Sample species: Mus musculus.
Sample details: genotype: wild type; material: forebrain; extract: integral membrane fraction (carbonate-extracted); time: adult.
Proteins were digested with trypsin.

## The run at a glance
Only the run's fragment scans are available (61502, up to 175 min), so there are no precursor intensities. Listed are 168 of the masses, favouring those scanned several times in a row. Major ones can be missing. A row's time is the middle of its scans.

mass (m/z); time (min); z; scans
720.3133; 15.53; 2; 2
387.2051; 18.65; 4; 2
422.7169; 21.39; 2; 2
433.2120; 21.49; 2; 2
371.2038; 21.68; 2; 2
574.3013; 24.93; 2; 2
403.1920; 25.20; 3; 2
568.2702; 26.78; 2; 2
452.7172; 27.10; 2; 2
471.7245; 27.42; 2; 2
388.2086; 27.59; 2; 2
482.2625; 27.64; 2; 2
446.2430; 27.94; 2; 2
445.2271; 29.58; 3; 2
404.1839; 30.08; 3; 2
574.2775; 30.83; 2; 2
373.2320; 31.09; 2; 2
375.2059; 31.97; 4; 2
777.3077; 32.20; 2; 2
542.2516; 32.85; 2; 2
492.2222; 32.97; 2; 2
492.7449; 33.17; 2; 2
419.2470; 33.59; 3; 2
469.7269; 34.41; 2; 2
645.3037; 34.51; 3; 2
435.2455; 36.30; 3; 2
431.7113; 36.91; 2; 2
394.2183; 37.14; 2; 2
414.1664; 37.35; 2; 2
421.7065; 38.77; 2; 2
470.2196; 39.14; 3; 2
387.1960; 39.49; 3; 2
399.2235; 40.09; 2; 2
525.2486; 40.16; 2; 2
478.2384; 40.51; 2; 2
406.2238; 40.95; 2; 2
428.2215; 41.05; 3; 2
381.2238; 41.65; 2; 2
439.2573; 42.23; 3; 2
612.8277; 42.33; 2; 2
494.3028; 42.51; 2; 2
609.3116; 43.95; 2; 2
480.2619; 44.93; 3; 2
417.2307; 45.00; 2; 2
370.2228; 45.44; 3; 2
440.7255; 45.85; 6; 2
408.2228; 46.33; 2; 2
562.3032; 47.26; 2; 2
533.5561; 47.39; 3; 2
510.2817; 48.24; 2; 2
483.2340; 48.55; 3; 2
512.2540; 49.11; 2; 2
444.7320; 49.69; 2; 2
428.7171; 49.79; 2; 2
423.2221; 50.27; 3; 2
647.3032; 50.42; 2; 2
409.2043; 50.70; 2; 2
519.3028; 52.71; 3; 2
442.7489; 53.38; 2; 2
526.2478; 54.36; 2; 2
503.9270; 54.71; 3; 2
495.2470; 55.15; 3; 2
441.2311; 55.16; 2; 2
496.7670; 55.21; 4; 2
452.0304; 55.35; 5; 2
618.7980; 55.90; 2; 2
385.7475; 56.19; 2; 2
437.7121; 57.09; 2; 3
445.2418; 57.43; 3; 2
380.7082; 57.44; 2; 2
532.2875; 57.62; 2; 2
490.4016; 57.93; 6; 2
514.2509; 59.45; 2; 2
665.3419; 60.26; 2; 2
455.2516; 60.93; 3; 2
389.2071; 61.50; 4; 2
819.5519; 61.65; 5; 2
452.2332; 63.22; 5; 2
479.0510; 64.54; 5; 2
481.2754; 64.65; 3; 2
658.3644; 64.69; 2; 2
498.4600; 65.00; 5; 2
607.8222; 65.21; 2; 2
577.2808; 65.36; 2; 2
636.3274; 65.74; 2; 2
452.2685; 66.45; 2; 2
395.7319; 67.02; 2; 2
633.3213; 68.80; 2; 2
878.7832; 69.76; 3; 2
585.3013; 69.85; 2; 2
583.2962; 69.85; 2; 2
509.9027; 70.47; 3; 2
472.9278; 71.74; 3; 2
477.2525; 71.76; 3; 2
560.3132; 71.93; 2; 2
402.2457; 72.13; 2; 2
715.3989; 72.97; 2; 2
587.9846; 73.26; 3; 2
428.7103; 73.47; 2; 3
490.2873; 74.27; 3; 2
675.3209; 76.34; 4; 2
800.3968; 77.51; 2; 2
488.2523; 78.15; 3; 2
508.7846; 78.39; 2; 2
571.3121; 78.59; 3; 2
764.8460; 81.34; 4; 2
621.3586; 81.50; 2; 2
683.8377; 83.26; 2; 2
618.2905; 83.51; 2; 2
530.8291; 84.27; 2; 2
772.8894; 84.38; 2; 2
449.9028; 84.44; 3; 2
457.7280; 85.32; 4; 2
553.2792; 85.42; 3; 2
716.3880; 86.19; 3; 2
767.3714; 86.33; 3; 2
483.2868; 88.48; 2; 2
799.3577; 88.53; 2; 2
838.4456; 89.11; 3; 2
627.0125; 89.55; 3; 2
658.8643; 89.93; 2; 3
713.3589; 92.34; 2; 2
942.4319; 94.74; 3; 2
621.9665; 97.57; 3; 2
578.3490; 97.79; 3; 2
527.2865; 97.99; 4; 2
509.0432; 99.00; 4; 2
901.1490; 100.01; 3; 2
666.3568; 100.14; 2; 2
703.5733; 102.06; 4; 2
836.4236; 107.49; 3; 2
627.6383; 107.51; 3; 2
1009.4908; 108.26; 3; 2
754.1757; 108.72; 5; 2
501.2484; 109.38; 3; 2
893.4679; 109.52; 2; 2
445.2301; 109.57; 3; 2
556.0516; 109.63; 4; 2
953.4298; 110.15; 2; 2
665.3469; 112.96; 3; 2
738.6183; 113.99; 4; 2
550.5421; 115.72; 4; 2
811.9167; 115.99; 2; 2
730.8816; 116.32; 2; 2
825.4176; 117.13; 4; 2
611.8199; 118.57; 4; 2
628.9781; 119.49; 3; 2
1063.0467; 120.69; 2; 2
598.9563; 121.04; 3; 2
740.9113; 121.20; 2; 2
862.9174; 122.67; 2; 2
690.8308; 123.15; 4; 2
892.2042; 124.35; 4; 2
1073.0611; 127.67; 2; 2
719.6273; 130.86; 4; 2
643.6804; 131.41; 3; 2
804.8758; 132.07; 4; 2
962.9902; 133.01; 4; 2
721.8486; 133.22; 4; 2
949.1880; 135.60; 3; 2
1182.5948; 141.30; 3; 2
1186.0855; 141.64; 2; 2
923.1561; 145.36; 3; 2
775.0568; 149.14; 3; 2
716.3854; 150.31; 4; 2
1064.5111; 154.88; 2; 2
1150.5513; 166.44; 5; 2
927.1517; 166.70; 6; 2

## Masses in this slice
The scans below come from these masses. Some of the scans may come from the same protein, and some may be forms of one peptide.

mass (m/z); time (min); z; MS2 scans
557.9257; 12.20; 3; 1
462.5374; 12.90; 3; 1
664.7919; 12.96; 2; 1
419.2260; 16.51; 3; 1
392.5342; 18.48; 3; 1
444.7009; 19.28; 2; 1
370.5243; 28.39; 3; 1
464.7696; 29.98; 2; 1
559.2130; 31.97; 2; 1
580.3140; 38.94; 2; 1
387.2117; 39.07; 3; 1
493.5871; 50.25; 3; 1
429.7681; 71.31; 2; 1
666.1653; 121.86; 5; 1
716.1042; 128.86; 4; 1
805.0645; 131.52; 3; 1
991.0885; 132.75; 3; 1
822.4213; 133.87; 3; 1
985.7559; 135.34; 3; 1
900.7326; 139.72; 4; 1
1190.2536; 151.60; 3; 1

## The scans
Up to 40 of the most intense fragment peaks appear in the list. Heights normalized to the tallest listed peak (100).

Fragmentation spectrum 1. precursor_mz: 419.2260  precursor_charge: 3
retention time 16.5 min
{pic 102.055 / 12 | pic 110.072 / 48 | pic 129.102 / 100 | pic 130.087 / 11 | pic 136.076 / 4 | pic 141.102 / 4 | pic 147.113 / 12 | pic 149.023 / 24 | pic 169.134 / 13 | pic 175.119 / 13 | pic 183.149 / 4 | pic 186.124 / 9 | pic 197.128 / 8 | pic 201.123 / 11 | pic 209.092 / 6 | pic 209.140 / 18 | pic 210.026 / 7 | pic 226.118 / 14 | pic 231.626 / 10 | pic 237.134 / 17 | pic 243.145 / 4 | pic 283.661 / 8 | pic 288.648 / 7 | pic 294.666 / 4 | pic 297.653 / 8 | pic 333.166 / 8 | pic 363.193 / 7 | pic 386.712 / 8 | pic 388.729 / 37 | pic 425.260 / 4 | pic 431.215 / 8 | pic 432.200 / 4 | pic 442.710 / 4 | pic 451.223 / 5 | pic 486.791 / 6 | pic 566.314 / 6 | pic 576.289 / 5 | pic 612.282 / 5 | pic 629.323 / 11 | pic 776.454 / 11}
Ranked matches: no reliable match

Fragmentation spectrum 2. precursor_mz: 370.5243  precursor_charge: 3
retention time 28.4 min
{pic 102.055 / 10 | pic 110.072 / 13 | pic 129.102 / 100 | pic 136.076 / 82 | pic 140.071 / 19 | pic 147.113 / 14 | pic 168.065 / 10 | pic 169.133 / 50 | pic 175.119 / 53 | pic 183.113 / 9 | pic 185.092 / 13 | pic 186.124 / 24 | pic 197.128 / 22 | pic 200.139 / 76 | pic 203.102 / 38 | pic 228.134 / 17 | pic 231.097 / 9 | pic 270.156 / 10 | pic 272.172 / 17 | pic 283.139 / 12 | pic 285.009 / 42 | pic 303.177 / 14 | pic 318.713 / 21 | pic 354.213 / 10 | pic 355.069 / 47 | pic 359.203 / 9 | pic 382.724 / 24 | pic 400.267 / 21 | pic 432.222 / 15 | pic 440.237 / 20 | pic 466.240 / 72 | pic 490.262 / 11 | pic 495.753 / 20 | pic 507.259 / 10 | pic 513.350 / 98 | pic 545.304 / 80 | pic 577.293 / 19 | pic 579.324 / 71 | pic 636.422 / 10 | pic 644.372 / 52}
Ranked matches:
* TEDGKIYQR (secure)
From: Succinate dehydrogenase [ubiquinone] flavoprotein subunit, mitochondrial (Sdha, Q8K2B3)
Fragment ions: 102.06 = Imm-E | 136.08 = Imm-Y | 175.12 = y1 | 203.10 = a2 | 231.10 = b2 | 303.18 = y2 | 354.21 = y5^2+ | 382.72 = y6^2+ | 440.24 = y7^2+ | 466.24 = y3 | 495.75 = y8-H2O^2+ | 579.32 = y4

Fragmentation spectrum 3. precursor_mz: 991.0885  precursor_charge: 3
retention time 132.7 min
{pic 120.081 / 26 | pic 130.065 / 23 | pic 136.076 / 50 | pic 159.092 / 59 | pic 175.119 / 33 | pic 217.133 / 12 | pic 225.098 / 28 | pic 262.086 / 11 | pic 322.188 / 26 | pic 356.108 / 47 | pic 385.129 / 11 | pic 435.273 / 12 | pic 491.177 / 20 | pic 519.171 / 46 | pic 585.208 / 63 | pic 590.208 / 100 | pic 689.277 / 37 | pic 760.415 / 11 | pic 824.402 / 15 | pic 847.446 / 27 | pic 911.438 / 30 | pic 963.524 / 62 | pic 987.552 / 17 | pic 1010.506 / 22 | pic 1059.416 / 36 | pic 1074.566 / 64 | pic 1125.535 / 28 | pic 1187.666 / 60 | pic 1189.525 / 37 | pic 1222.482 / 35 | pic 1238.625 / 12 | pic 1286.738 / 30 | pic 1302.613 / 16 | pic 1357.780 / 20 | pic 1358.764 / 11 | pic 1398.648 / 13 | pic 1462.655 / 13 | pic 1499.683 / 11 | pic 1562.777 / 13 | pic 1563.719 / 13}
Ranked matches:
* SHC(+57.02)AEPFTEYWTC(+57.02)LDYSNM(+15.99)QLFR (secure)
From: NADH dehydrogenase [ubiquinone] 1 alpha subcomplex subunit 8 (Ndufa8, Q9DCJ5)
Fragment ions: 120.08 = Imm-F | 136.08 = Imm-Y | 159.09 = Imm-W | 175.12 = y1 | 225.10 = b2 | 262.09 = TC(+57.02) internal | 322.19 = y2 | 385.13 = b3 | 435.27 = y3 | 585.21 = b5 | 824.40 = y6 | 847.45 = y7-CH4SO | 911.44 = y7 | 1010.51 = y8-CH4SO | 1059.42 = b9 | 1125.54 = y9-CH4SO | 1189.53 = y9 | 1222.48 = b10 | 1302.61 = y10 | 1398.65 = y11-CH4SO | 1462.66 = y11

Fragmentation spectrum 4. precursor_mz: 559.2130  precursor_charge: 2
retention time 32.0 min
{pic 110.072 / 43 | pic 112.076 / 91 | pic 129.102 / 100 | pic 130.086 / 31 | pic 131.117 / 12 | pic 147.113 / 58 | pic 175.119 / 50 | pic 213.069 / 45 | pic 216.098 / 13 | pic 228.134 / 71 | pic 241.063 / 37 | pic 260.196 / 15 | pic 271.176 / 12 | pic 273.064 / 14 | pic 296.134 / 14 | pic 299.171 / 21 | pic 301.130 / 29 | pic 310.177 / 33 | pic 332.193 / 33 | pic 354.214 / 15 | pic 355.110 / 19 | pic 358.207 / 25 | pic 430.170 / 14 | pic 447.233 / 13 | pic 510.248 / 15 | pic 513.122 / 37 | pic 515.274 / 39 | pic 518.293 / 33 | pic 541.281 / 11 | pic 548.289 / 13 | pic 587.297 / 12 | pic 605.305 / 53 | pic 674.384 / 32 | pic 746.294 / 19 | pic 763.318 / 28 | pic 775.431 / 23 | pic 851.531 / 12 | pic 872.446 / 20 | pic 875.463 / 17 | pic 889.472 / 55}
Ranked matches: no reliable match

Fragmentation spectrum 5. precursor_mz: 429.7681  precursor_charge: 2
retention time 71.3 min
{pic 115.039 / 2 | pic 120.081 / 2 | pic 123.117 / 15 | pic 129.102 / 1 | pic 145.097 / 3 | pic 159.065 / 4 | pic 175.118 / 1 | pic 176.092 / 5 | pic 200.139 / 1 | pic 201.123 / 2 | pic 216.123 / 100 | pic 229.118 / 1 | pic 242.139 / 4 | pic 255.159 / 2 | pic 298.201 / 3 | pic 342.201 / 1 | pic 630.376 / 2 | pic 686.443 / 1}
Ranked matches:
* TADLLVVK (uncertain)
From: Sodium-dependent noradrenaline transporter (Slc6a2, O55192), if the peptide is right
Fragment ions: 129.10 = y1-H2O | 145.10 = a2 | 686.44 = y6

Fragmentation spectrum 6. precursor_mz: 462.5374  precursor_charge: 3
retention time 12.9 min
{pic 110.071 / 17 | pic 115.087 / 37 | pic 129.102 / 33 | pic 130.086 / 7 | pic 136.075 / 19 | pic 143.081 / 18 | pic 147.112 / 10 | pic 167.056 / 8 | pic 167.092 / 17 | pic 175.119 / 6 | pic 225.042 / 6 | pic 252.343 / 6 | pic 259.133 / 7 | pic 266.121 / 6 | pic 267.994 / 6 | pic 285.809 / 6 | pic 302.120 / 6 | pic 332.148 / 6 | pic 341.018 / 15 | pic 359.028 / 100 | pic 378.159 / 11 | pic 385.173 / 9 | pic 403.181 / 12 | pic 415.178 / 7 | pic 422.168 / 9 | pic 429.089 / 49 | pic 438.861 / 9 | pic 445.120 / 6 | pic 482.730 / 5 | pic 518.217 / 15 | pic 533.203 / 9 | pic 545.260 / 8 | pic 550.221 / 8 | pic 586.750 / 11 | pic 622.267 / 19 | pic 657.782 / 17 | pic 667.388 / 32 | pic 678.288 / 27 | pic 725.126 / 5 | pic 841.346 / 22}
Ranked matches:
* AAAHH(+57.02)YGAQC(+57.02)DK (favoured)
From: NADH dehydrogenase [ubiquinone] 1 alpha subcomplex subunit 8 (Ndufa8, Q9DCJ5), if the peptide is right
Fragment ions: 110.07 = Imm-H | 115.09 = a2 | 129.10 = y1-H2O | 130.09 = y1-NH3 | 136.08 = Imm-Y | 143.08 = b2 | 147.11 = y1 | 332.15 = HH(+57.02) internal | 403.18 = AHH(+57.02) internal | 415.18 = y10^3+ | 422.17 = y3 | 438.86 = y11^3+ | 482.73 = b9^2+ | 518.22 = y8^2+ | 533.20 = y4-NH3 | 545.26 = b5 | 550.22 = y4 | 586.75 = y9^2+ | 622.27 = y10^2+ | 657.78 = y11^2+ | 678.29 = y6 | 841.35 = y7

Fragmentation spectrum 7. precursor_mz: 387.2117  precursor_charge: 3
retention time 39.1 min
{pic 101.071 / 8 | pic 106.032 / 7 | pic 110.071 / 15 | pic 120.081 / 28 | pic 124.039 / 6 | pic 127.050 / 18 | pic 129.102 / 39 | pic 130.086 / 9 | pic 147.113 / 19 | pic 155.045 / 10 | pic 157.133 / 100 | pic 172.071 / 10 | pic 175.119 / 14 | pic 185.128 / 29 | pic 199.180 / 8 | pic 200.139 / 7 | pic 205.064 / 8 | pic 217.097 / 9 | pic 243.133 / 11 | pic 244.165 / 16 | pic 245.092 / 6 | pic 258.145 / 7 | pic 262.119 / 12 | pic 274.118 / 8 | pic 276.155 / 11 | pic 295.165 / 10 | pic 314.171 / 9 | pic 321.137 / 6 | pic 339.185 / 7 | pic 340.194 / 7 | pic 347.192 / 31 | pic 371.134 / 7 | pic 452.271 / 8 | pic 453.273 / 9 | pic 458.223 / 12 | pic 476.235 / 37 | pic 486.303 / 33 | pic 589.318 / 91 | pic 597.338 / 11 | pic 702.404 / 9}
Ranked matches:
* GNFNIQPNKK (probable)
From: NADH-cytochrome b5 reductase 1 (Cyb5r1, Q9DB73)
Fragment ions: 101.07 = Imm-Q | 120.08 = Imm-F | 129.10 = y1-H2O | 130.09 = y1-NH3 | 147.11 = y1 | 155.05 = b2-NH3 | 172.07 = b2 | 486.30 = y4 | 597.34 = y5-NH3

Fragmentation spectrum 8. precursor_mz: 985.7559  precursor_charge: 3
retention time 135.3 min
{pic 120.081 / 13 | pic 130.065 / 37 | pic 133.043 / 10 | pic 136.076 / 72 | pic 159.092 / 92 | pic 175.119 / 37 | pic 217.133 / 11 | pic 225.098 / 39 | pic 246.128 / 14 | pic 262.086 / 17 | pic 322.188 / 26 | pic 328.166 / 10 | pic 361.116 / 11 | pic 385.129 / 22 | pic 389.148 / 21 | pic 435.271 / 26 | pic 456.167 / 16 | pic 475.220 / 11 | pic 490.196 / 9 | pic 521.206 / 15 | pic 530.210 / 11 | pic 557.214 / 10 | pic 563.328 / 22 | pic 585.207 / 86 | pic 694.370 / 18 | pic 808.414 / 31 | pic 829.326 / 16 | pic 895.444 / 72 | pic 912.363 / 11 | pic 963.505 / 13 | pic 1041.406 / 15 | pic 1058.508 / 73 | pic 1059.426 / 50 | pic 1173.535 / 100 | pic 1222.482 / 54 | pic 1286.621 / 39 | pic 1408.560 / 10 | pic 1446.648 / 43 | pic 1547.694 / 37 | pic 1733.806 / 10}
Against scan 3, this peptide measures about 16.00 Da lighter. The peaks in common include scan 3's b2, b3, b5, b9, b10, y1, y2 and y3. Shifted by that mass: scan 3's y6 to 808.41, y7 to 895.44, y9 to 1173.54, y10 to 1286.62, y11 to 1446.65.
Ranked matches:
* SHC(+57.02)AEPFTEYWTC(+57.02)LDYSNMQLFR (secure)
From: NADH dehydrogenase [ubiquinone] 1 alpha subcomplex subunit 8 (Ndufa8, Q9DCJ5)
Fragment ions: 120.08 = Imm-F | 133.04 = Imm-C(cam) | 136.08 = Imm-Y | 159.09 = Imm-W | 175.12 = y1 | 225.10 = b2 | 262.09 = TC(+57.02) internal | 322.19 = y2 | 361.12 = C(+57.02)AE internal | 385.13 = b3 | 389.15 = C(+57.02)LD internal | 435.27 = y3 | 456.17 = b4 | 475.22 = EPFT internal | 490.20 = TC(+57.02)LD internal | 521.21 = b9-H2O^2+ | 530.21 = b9^2+ | 557.21 = a5 | 563.33 = y4 | 585.21 = b5 | 694.37 = y5 | 808.41 = y6 | 829.33 = b7 | 895.44 = y7 | 912.36 = b8-H2O | 1041.41 = b9-H2O | 1058.51 = y8 | 1059.43 = b9 | 1173.54 = y9 | 1222.48 = b10 | 1286.62 = y10 | 1408.56 = b11 | 1446.65 = y11 | 1547.69 = y12

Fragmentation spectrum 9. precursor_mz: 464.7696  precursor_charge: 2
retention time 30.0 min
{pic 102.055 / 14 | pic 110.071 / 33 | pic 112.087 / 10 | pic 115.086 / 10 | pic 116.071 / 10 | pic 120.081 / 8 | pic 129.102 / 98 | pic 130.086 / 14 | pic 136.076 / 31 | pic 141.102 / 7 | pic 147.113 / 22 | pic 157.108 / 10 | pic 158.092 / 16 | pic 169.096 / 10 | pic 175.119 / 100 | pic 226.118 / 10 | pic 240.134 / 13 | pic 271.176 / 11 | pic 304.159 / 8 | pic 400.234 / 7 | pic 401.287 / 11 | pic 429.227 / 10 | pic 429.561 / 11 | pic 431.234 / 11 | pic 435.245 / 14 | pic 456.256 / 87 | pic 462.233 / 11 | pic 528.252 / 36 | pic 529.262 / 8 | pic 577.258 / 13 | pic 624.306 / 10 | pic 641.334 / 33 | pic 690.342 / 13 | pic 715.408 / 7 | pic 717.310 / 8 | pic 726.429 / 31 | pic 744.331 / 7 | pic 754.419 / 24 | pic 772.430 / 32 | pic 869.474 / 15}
Ranked matches:
* RNGEALIR (probable)
From: Epithelial splicing regulatory protein 2 (Esrp2, Q8K0G8)
Fragment ions: 102.06 = Imm-E | 112.09 = Imm-R-NH3 | 157.11 = y1-H2O | 158.09 = y1-NH3 | 175.12 = y1 | 271.18 = y2-NH3 | 401.29 = y3 | 456.26 = precursor-NH3^2+ | 528.25 = b5 | 624.31 = b6-NH3 | 641.33 = b6 | 726.43 = a7 | 754.42 = b7 | 772.43 = y7

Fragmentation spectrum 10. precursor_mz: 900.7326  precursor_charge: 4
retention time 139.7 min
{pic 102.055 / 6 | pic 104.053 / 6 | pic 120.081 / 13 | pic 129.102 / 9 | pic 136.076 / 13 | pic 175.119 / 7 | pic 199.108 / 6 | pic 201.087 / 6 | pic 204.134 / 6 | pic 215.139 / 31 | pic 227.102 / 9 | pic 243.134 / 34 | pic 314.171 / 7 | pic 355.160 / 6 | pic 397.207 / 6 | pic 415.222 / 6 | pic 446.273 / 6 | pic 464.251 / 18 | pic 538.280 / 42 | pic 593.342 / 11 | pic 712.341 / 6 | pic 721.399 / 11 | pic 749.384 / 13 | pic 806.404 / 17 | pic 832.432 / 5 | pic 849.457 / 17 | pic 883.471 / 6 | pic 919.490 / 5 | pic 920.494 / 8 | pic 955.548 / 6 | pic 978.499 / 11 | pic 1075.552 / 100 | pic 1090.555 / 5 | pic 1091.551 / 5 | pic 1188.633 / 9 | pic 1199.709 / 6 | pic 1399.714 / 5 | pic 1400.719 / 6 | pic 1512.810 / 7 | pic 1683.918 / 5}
Ranked matches:
* IEATLDSLGISDELKEKLEDVLIPEQQFTLGR (probable)
From: Tyrosine-protein kinase receptor TYRO3 (Tyro3, P55144)
Fragment ions: 102.06 = Imm-E | 120.08 = Imm-F | 175.12 = y1 | 199.11 = PE-CO internal | 201.09 = EA internal | 215.14 = a2 | 227.10 = PE internal | 243.13 = b2 | 314.17 = b3 | 355.16 = PEQ internal | 397.21 = b4-H2O | 415.22 = b4 | 446.27 = y4 | 538.28 = y9^2+ | 593.34 = y5 | 721.40 = y6 | 832.43 = y7-NH3 | 849.46 = y7 | 978.50 = y8 | 1075.55 = y9 | 1091.55 = b20-H2O^2+ | 1188.63 = y10

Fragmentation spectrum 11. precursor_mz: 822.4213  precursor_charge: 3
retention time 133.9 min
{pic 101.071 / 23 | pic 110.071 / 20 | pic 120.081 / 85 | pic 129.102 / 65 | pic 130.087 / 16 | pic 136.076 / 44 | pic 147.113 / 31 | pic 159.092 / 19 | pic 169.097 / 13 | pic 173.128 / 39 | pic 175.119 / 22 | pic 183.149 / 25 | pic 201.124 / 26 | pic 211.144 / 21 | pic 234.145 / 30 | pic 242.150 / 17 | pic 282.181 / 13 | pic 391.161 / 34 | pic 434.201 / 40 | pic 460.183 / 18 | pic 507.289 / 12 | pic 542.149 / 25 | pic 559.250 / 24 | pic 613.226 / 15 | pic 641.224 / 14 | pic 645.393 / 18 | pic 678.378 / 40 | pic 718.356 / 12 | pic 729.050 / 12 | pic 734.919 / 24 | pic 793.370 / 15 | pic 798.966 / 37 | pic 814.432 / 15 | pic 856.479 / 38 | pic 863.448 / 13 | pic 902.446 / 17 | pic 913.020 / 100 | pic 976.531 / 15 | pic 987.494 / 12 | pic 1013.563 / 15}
Ranked matches:
* FDQC(+47.98)VLDKLGWVRPDLGQLSK (probable)
From: NADH dehydrogenase [ubiquinone] 1 alpha subcomplex subunit 8 (Ndufa8, Q9DCJ5)
Fragment ions: 101.07 = Imm-Q | 120.08 = Imm-F | 129.10 = y1-H2O | 130.09 = y1-NH3 | 147.11 = y1 | 159.09 = Imm-W | 173.13 = LS-CO internal | 201.12 = LS internal | 234.15 = y2 | 242.15 = QL internal | 391.16 = b3 | 507.29 = y9^2+ | 542.15 = b4 | 613.23 = a5 | 641.22 = b5 | 645.39 = y6 | 678.38 = y12^2+ | 734.92 = y13^2+ | 798.97 = y14^2+ | 856.48 = y15^2+ | 913.02 = y16^2+ | 1013.56 = y9

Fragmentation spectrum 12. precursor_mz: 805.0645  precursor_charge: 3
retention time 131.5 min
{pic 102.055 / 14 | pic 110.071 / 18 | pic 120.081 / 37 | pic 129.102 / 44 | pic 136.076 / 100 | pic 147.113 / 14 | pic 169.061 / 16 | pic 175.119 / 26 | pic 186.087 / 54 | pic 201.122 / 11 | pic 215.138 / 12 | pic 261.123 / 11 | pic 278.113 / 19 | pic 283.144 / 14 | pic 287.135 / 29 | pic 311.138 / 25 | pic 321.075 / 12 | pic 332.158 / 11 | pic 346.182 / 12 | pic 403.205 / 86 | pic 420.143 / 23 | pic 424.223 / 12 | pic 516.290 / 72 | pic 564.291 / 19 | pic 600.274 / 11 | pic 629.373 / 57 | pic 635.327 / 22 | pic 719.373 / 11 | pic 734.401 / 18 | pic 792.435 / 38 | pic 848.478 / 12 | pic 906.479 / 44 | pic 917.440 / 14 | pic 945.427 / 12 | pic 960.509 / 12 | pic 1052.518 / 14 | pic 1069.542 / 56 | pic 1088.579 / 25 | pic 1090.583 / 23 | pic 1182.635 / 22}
Ranked matches:
* GQTPYAGIENAEIYNYLIGGNR (secure)
From: Tyrosine-protein kinase receptor TYRO3 (Tyro3, P55144)
Fragment ions: 102.06 = Imm-E | 136.08 = Imm-Y | 169.06 = b2-NH3 | 175.12 = y1 | 186.09 = b2 | 261.12 = PY internal | 278.11 = YN internal | 287.14 = b3 | 332.16 = PYA internal | 346.18 = y3 | 403.21 = y4 | 516.29 = y5 | 600.27 = b6-H2O | 629.37 = y6 | 792.44 = y7 | 906.48 = y8 | 917.44 = b9 | 1052.52 = y9-NH3 | 1069.54 = y9 | 1182.64 = y10

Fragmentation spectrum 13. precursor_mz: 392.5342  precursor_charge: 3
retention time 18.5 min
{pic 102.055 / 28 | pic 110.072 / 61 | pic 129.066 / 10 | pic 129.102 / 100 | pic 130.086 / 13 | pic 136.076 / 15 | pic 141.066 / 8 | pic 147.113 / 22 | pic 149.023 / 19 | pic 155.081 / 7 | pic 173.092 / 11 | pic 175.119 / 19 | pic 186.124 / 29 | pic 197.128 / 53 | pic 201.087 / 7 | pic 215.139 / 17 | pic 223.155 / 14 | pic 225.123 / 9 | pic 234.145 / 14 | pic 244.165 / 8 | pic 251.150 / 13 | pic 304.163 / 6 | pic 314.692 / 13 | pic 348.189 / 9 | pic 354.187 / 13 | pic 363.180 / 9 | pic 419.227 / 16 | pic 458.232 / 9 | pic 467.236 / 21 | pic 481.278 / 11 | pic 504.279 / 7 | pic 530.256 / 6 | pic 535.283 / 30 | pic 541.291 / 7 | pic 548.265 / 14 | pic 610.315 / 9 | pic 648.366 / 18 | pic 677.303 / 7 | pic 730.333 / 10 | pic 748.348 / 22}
Ranked matches:
* ELGKAEEANSK (secure)
From: Liprin-alpha-3 (Ppfia3, P60469)
Fragment ions: 102.06 = a1 | 129.10 = y1-H2O | 130.09 = y1-NH3 | 147.11 = y1 | 215.14 = a2 | 225.12 = b2-H2O | 234.15 = y2 | 348.19 = y3 | 419.23 = y4 | 458.23 = y9-H2O^2+ | 467.24 = y9^2+ | 481.28 = b5-H2O | 530.26 = y5-H2O | 548.27 = y5 | 610.32 = b6-H2O | 730.33 = y7-H2O | 748.35 = y7

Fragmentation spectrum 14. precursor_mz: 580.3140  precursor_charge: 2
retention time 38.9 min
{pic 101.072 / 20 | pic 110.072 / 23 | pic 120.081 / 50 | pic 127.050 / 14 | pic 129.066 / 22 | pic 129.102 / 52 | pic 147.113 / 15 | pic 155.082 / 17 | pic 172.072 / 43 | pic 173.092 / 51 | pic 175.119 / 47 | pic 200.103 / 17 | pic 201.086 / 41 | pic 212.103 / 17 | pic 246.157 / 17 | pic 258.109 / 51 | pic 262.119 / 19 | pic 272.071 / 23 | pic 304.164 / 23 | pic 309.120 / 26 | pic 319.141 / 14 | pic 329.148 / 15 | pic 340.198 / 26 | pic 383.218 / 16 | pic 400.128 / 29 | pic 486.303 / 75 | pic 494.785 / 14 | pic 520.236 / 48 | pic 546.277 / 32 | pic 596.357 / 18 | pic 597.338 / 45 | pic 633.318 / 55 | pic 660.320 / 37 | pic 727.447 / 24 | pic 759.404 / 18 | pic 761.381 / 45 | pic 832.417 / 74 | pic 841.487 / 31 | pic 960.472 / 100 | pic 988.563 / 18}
Same neutral mass as scan 7, in a different charge state and at about the same time. The peaks in common include that scan's b2, y1 and y4.
Ranked matches:
* GNFNIQPNKK (secure)
From: NADH-cytochrome b5 reductase 1 (Cyb5r1, Q9DB73)
Fragment ions: 101.07 = Imm-Q | 120.08 = Imm-F | 129.10 = y1-H2O | 147.11 = y1 | 172.07 = b2 | 319.14 = b3 | 340.20 = PNK internal | 486.30 = y4 | 494.79 = y8^2+ | 546.28 = b5 | 597.34 = y5-NH3 | 727.45 = y6 | 841.49 = y7 | 988.56 = y8
Further peaks fit a co-eluting peptide: AEGAAQLSEER, charge 2, m/z 580.78; its peaks: 175.12 = y1 | 201.09 = b2 | 258.11 = b3 | 304.16 = y2 | 329.15 = b4 | 520.24 = y4 | 633.32 = y5 | 761.38 = y6 | 832.42 = y7 | 960.47 = y9

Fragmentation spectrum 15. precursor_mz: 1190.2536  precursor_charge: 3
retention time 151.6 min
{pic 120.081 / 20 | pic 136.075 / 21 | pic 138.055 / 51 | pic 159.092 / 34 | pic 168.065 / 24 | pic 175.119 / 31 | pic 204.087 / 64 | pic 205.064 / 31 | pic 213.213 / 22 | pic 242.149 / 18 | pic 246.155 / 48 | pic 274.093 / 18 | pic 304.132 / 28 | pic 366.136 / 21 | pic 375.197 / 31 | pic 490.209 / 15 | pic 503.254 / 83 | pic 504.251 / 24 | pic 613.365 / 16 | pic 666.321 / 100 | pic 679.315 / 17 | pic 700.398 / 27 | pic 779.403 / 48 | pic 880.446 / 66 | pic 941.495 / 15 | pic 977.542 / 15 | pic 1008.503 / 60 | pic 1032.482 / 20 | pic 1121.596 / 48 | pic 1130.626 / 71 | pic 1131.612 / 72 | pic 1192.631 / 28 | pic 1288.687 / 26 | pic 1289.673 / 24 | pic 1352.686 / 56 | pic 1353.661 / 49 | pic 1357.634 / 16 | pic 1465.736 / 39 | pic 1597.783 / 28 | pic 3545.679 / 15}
Ranked matches:
* GM(+15.99)VWNTDLVETLELQNLMLC(+57.02)ALQTIYGAEAR (secure)
From: Succinate dehydrogenase [ubiquinone] flavoprotein subunit, mitochondrial (Sdha, Q8K2B3)
Fragment ions: 136.08 = Imm-Y | 159.09 = Imm-W | 175.12 = y1 | 205.06 = b2 | 242.15 = LQ internal | 246.16 = y2 | 304.13 = b3 | 375.20 = y3 | 490.21 = b4 | 503.25 = y5 | 666.32 = y6 | 779.40 = y7 | 880.45 = y8 | 1008.50 = y9 | 1032.48 = b9 | 1121.60 = y10 | 1192.63 = y11 | 1357.63 = b12-H2O | 1465.74 = y13

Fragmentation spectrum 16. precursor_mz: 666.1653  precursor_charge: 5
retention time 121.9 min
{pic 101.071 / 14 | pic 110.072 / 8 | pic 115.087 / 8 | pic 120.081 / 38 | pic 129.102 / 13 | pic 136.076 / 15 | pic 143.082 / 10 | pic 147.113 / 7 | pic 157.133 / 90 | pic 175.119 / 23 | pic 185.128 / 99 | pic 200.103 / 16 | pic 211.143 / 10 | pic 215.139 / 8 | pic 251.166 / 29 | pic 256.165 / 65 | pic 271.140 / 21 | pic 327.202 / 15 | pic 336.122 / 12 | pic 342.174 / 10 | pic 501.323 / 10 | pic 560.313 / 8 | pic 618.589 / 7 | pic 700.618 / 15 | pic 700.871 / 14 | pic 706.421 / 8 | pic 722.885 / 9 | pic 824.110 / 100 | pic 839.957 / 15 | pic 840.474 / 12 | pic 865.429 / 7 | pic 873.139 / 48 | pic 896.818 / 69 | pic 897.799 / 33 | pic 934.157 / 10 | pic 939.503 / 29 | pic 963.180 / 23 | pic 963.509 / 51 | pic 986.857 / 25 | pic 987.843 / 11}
Ranked matches:
* LAALAAQAFPERPHENAQLELVLEVDGLRR (probable)
From: Tripartite motif-containing protein 3 (Trim3, Q9R1R2)
Fragment ions: 101.07 = Imm-Q | 110.07 = Imm-H | 115.09 = AA-CO internal | 120.08 = Imm-F | 143.08 = AA internal | 157.13 = a2 | 175.12 = y1 | 185.13 = b2 | 200.10 = AQ internal | 251.17 = y4^2+ | 256.17 = b3 | 271.14 = AAQ internal | 327.20 = AALA internal | 342.17 = AAQA internal | 501.32 = y4 | 706.42 = y12^2+ | 824.11 = y21^3+ | 840.47 = b9-NH3 | 873.14 = y22^3+ | 896.82 = y23^3+ | 939.50 = y24^3+ | 963.18 = y25^3+ | 963.51 = y25^3+ isotope | 986.86 = y26^3+

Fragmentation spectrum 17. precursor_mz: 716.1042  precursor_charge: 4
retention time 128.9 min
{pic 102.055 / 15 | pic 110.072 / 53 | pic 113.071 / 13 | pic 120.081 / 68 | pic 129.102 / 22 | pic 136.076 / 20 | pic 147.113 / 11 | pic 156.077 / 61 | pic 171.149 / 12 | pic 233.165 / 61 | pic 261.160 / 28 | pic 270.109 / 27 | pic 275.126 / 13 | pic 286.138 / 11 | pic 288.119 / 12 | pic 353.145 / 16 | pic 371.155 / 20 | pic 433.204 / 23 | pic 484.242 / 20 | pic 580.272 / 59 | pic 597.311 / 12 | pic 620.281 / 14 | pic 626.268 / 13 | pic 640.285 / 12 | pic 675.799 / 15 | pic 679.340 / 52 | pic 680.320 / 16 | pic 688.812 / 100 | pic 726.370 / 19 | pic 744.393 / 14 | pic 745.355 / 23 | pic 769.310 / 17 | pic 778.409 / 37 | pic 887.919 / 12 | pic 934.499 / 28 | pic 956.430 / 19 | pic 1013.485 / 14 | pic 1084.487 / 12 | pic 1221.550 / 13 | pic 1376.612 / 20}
Ranked matches:
* IFPGDTILETGEVIPPMRDFPDQHH (probable)
From: NADH dehydrogenase [ubiquinone] 1 beta subcomplex subunit 6 (Ndufb6, Q3UIU2)
Fragment ions: 102.06 = Imm-E | 110.07 = Imm-H | 120.08 = Imm-F | 156.08 = y1 | 233.17 = a2 | 261.16 = b2 | 270.11 = PGD internal | 275.13 = y2-H2O | 286.14 = GEV internal | 288.12 = ETG internal | 371.16 = PGDT internal | 484.24 = PGDTI internal | 640.29 = y10^2+ | 688.81 = y11^2+ | 744.39 = b7 | 745.36 = y12^2+ | 887.92 = y15^2+ | 1376.61 = y11

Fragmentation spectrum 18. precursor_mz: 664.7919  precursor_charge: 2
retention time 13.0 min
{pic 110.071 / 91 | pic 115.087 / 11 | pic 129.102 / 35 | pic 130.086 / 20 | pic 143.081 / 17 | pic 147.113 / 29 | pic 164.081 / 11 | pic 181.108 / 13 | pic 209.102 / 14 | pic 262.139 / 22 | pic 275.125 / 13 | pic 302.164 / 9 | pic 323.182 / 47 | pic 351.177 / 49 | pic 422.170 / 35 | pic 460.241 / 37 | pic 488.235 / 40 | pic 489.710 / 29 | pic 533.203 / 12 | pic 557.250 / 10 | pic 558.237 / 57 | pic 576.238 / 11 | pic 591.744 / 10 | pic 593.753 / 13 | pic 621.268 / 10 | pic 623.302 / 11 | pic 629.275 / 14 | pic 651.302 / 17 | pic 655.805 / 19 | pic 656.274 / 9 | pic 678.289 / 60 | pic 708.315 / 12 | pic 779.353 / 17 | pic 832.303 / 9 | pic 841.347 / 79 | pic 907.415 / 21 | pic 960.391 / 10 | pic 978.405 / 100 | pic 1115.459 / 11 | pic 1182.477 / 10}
Ranked matches:
* AAAHHYGAQC(+57.02)DK (secure)
From: NADH dehydrogenase [ubiquinone] 1 alpha subcomplex subunit 8 (Ndufa8, Q9DCJ5)
Fragment ions: 110.07 = Imm-H | 115.09 = a2 | 129.10 = y1-H2O | 130.09 = y1-NH3 | 143.08 = b2 | 147.11 = y1 | 181.11 = AH-CO internal | 209.10 = AH internal | 262.14 = y2 | 275.13 = HH internal | 323.18 = a4 | 351.18 = b4 | 422.17 = y3 | 460.24 = a5 | 488.24 = b5 | 489.71 = y8^2+ | 533.20 = y4-NH3 | 558.24 = y9^2+ | 591.74 = b11^2+ | 593.75 = y10^2+ | 621.27 = y5 | 623.30 = a6 | 629.28 = y11^2+ | 651.30 = b6 | 656.27 = precursor-NH3^2+ | 678.29 = y6 | 708.32 = b7 | 779.35 = b8 | 841.35 = y7 | 907.42 = b9 | 960.39 = y8-H2O | 978.41 = y8 | 1115.46 = y9 | 1182.48 = b11

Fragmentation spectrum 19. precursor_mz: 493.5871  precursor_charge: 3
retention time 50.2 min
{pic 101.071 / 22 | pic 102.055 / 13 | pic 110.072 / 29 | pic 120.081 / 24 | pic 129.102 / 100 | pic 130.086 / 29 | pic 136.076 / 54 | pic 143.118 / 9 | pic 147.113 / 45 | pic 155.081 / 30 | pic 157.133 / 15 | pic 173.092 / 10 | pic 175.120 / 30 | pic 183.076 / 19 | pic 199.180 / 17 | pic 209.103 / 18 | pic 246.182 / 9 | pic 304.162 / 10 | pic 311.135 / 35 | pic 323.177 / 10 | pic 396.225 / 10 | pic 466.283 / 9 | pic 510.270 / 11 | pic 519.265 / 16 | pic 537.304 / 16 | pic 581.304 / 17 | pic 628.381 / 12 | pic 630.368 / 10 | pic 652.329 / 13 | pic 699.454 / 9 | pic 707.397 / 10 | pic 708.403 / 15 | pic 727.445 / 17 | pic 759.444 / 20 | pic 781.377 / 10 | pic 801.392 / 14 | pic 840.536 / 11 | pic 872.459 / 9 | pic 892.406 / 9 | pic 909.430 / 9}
Ranked matches:
* EAQLKQEDGSFVK (secure)
From: Tyrosine-protein kinase receptor TYRO3 (Tyro3, P55144)
Fragment ions: 101.07 = Imm-Q | 102.06 = a1 | 120.08 = Imm-F | 129.10 = y1-H2O | 130.09 = y1-NH3 | 147.11 = y1 | 173.09 = a2 | 183.08 = b2-H2O | 246.18 = y2 | 311.14 = b3-H2O | 519.27 = y9^2+ | 537.30 = y5 | 652.33 = y6 | 781.38 = y7 | 892.41 = y8-NH3 | 909.43 = y8

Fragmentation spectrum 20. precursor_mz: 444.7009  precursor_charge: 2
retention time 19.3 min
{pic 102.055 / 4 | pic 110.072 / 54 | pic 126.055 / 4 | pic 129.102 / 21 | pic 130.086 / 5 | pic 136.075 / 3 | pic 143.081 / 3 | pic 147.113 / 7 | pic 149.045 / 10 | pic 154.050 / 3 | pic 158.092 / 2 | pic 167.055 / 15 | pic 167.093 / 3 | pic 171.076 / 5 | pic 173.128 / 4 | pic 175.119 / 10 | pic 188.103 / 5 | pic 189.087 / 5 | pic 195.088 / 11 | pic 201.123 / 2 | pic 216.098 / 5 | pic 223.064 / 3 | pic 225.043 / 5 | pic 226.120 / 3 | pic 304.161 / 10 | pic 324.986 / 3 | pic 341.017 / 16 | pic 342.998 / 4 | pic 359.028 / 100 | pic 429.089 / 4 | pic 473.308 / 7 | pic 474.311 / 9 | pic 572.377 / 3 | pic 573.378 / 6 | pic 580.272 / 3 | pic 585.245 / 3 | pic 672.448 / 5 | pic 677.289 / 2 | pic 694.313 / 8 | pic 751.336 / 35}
Ranked matches:
* HGNFEER (secure)
From: Liprin-alpha-3 (Ppfia3, P60469)
Fragment ions: 102.06 = Imm-E | 110.07 = Imm-H | 158.09 = y1-NH3 | 167.09 = a2 | 175.12 = y1 | 195.09 = b2 | 304.16 = y2 | 580.27 = y4 | 585.25 = b5 | 677.29 = y5-NH3 | 694.31 = y5 | 751.34 = y6

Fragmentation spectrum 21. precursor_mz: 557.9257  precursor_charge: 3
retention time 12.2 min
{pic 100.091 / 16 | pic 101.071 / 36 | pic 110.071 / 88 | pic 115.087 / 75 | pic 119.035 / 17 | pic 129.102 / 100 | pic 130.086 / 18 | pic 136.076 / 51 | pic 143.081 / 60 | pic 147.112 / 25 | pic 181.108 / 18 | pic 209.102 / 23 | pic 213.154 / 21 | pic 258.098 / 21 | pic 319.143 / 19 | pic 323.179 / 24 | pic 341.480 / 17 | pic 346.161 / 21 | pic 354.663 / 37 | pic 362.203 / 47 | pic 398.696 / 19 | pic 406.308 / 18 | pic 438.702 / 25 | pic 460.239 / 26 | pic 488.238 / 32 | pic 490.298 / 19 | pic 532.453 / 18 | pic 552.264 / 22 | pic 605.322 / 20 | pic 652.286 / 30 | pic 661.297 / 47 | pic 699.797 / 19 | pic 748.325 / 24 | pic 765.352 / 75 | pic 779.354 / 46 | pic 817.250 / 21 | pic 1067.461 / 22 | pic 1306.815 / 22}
Compared with scan 18, the neutral mass is about 343.19 Da heavier. The peaks in common include that scan's b2, b5, b8 and y1. Shifted by that mass, divided by the ion's charge: scan 18's y2 to 605.32 (y5 here), y3 to 765.35 (y6 here), y8^2+ to 661.30 (y11^2+ here).
Ranked matches:
* AAAHHYGAQC(+57.02)DKTNK (secure)
From: NADH dehydrogenase [ubiquinone] 1 alpha subcomplex subunit 8 (Ndufa8, Q9DCJ5)
Fragment ions: 101.07 = Imm-Q | 110.07 = Imm-H | 115.09 = a2 | 129.10 = y1-H2O | 130.09 = y1-NH3 | 136.08 = Imm-Y | 143.08 = b2 | 147.11 = y1 | 181.11 = AH-CO internal | 209.10 = AH internal | 346.16 = AHH internal | 354.66 = b7^2+ | 362.20 = y3 | 438.70 = y7-NH3^2+ | 460.24 = a5 | 488.24 = b5 | 490.30 = y4 | 605.32 = y5 | 652.29 = y11-H2O^2+ | 661.30 = y11^2+ | 748.33 = y6-NH3 | 765.35 = y6 | 779.35 = b8 | 1067.46 = b10

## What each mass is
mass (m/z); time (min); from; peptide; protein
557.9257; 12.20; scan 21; AAAHHYGAQC(+57.02)DKTNK; Ndufa8
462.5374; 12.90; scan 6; AAAHH(+57.02)YGAQC(+57.02)DK (uncertain); Ndufa8, if the peptide is right
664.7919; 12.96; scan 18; AAAHHYGAQC(+57.02)DK; Ndufa8
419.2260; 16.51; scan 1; not assigned; -
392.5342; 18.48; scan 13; ELGKAEEANSK; Ppfia3
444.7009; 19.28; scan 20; HGNFEER; Ppfia3
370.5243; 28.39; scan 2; TEDGKIYQR; Sdha
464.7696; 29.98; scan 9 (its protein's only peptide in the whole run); RNGEALIR; Esrp2 (rests on one peptide)
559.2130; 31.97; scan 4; not assigned; -
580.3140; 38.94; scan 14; GNFNIQPNKK; Cyb5r1
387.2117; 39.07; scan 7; GNFNIQPNKK; Cyb5r1
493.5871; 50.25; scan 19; EAQLKQEDGSFVK; Tyro3
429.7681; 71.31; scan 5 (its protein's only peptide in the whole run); TADLLVVK (uncertain); Slc6a2, if the peptide is right (rests on one peptide)
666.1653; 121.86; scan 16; LAALAAQAFPERPHENAQLELVLEVDGLRR; Trim3
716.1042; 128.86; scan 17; IFPGDTILETGEVIPPMRDFPDQHH; Ndufb6
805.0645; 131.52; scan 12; GQTPYAGIENAEIYNYLIGGNR; Tyro3
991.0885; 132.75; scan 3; SHC(+57.02)AEPFTEYWTC(+57.02)LDYSNM(+15.99)QLFR; Ndufa8
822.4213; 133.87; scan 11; FDQC(+47.98)VLDKLGWVRPDLGQLSK; Ndufa8
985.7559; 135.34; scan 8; SHC(+57.02)AEPFTEYWTC(+57.02)LDYSNMQLFR; Ndufa8
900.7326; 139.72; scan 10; IEATLDSLGISDELKEKLEDVLIPEQQFTLGR; Tyro3
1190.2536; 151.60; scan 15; GM(+15.99)VWNTDLVETLELQNLMLC(+57.02)ALQTIYGAEAR; Sdha

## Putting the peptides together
- Scans 2 and 15: 2 peptides of Succinate dehydrogenase [ubiquinone] flavoprotein subunit, mitochondrial (Sdha, Q8K2B3). These scans cover residues 163-171 and 555-585 of its 664 residues.
- Scans 3, 8, 11, 18 and 21: 4 peptides of NADH dehydrogenase [ubiquinone] 1 alpha subcomplex subunit 8 (Ndufa8, Q9DCJ5). These scans cover residues 27-41, 76-98 and 107-127 of its 172 residues. Scan 6 may belong here too.
- Scans 10, 12 and 19: 3 peptides of Tyrosine-protein kinase receptor TYRO3 (Tyro3, P55144). These scans cover residues 481-512, 524-536 and 719-740 of its 880 residues.
- Scans 13 and 20: 2 peptides of Liprin-alpha-3 (Ppfia3, P60469). These scans cover residues 276-286 and 392-398 of its 1194 residues.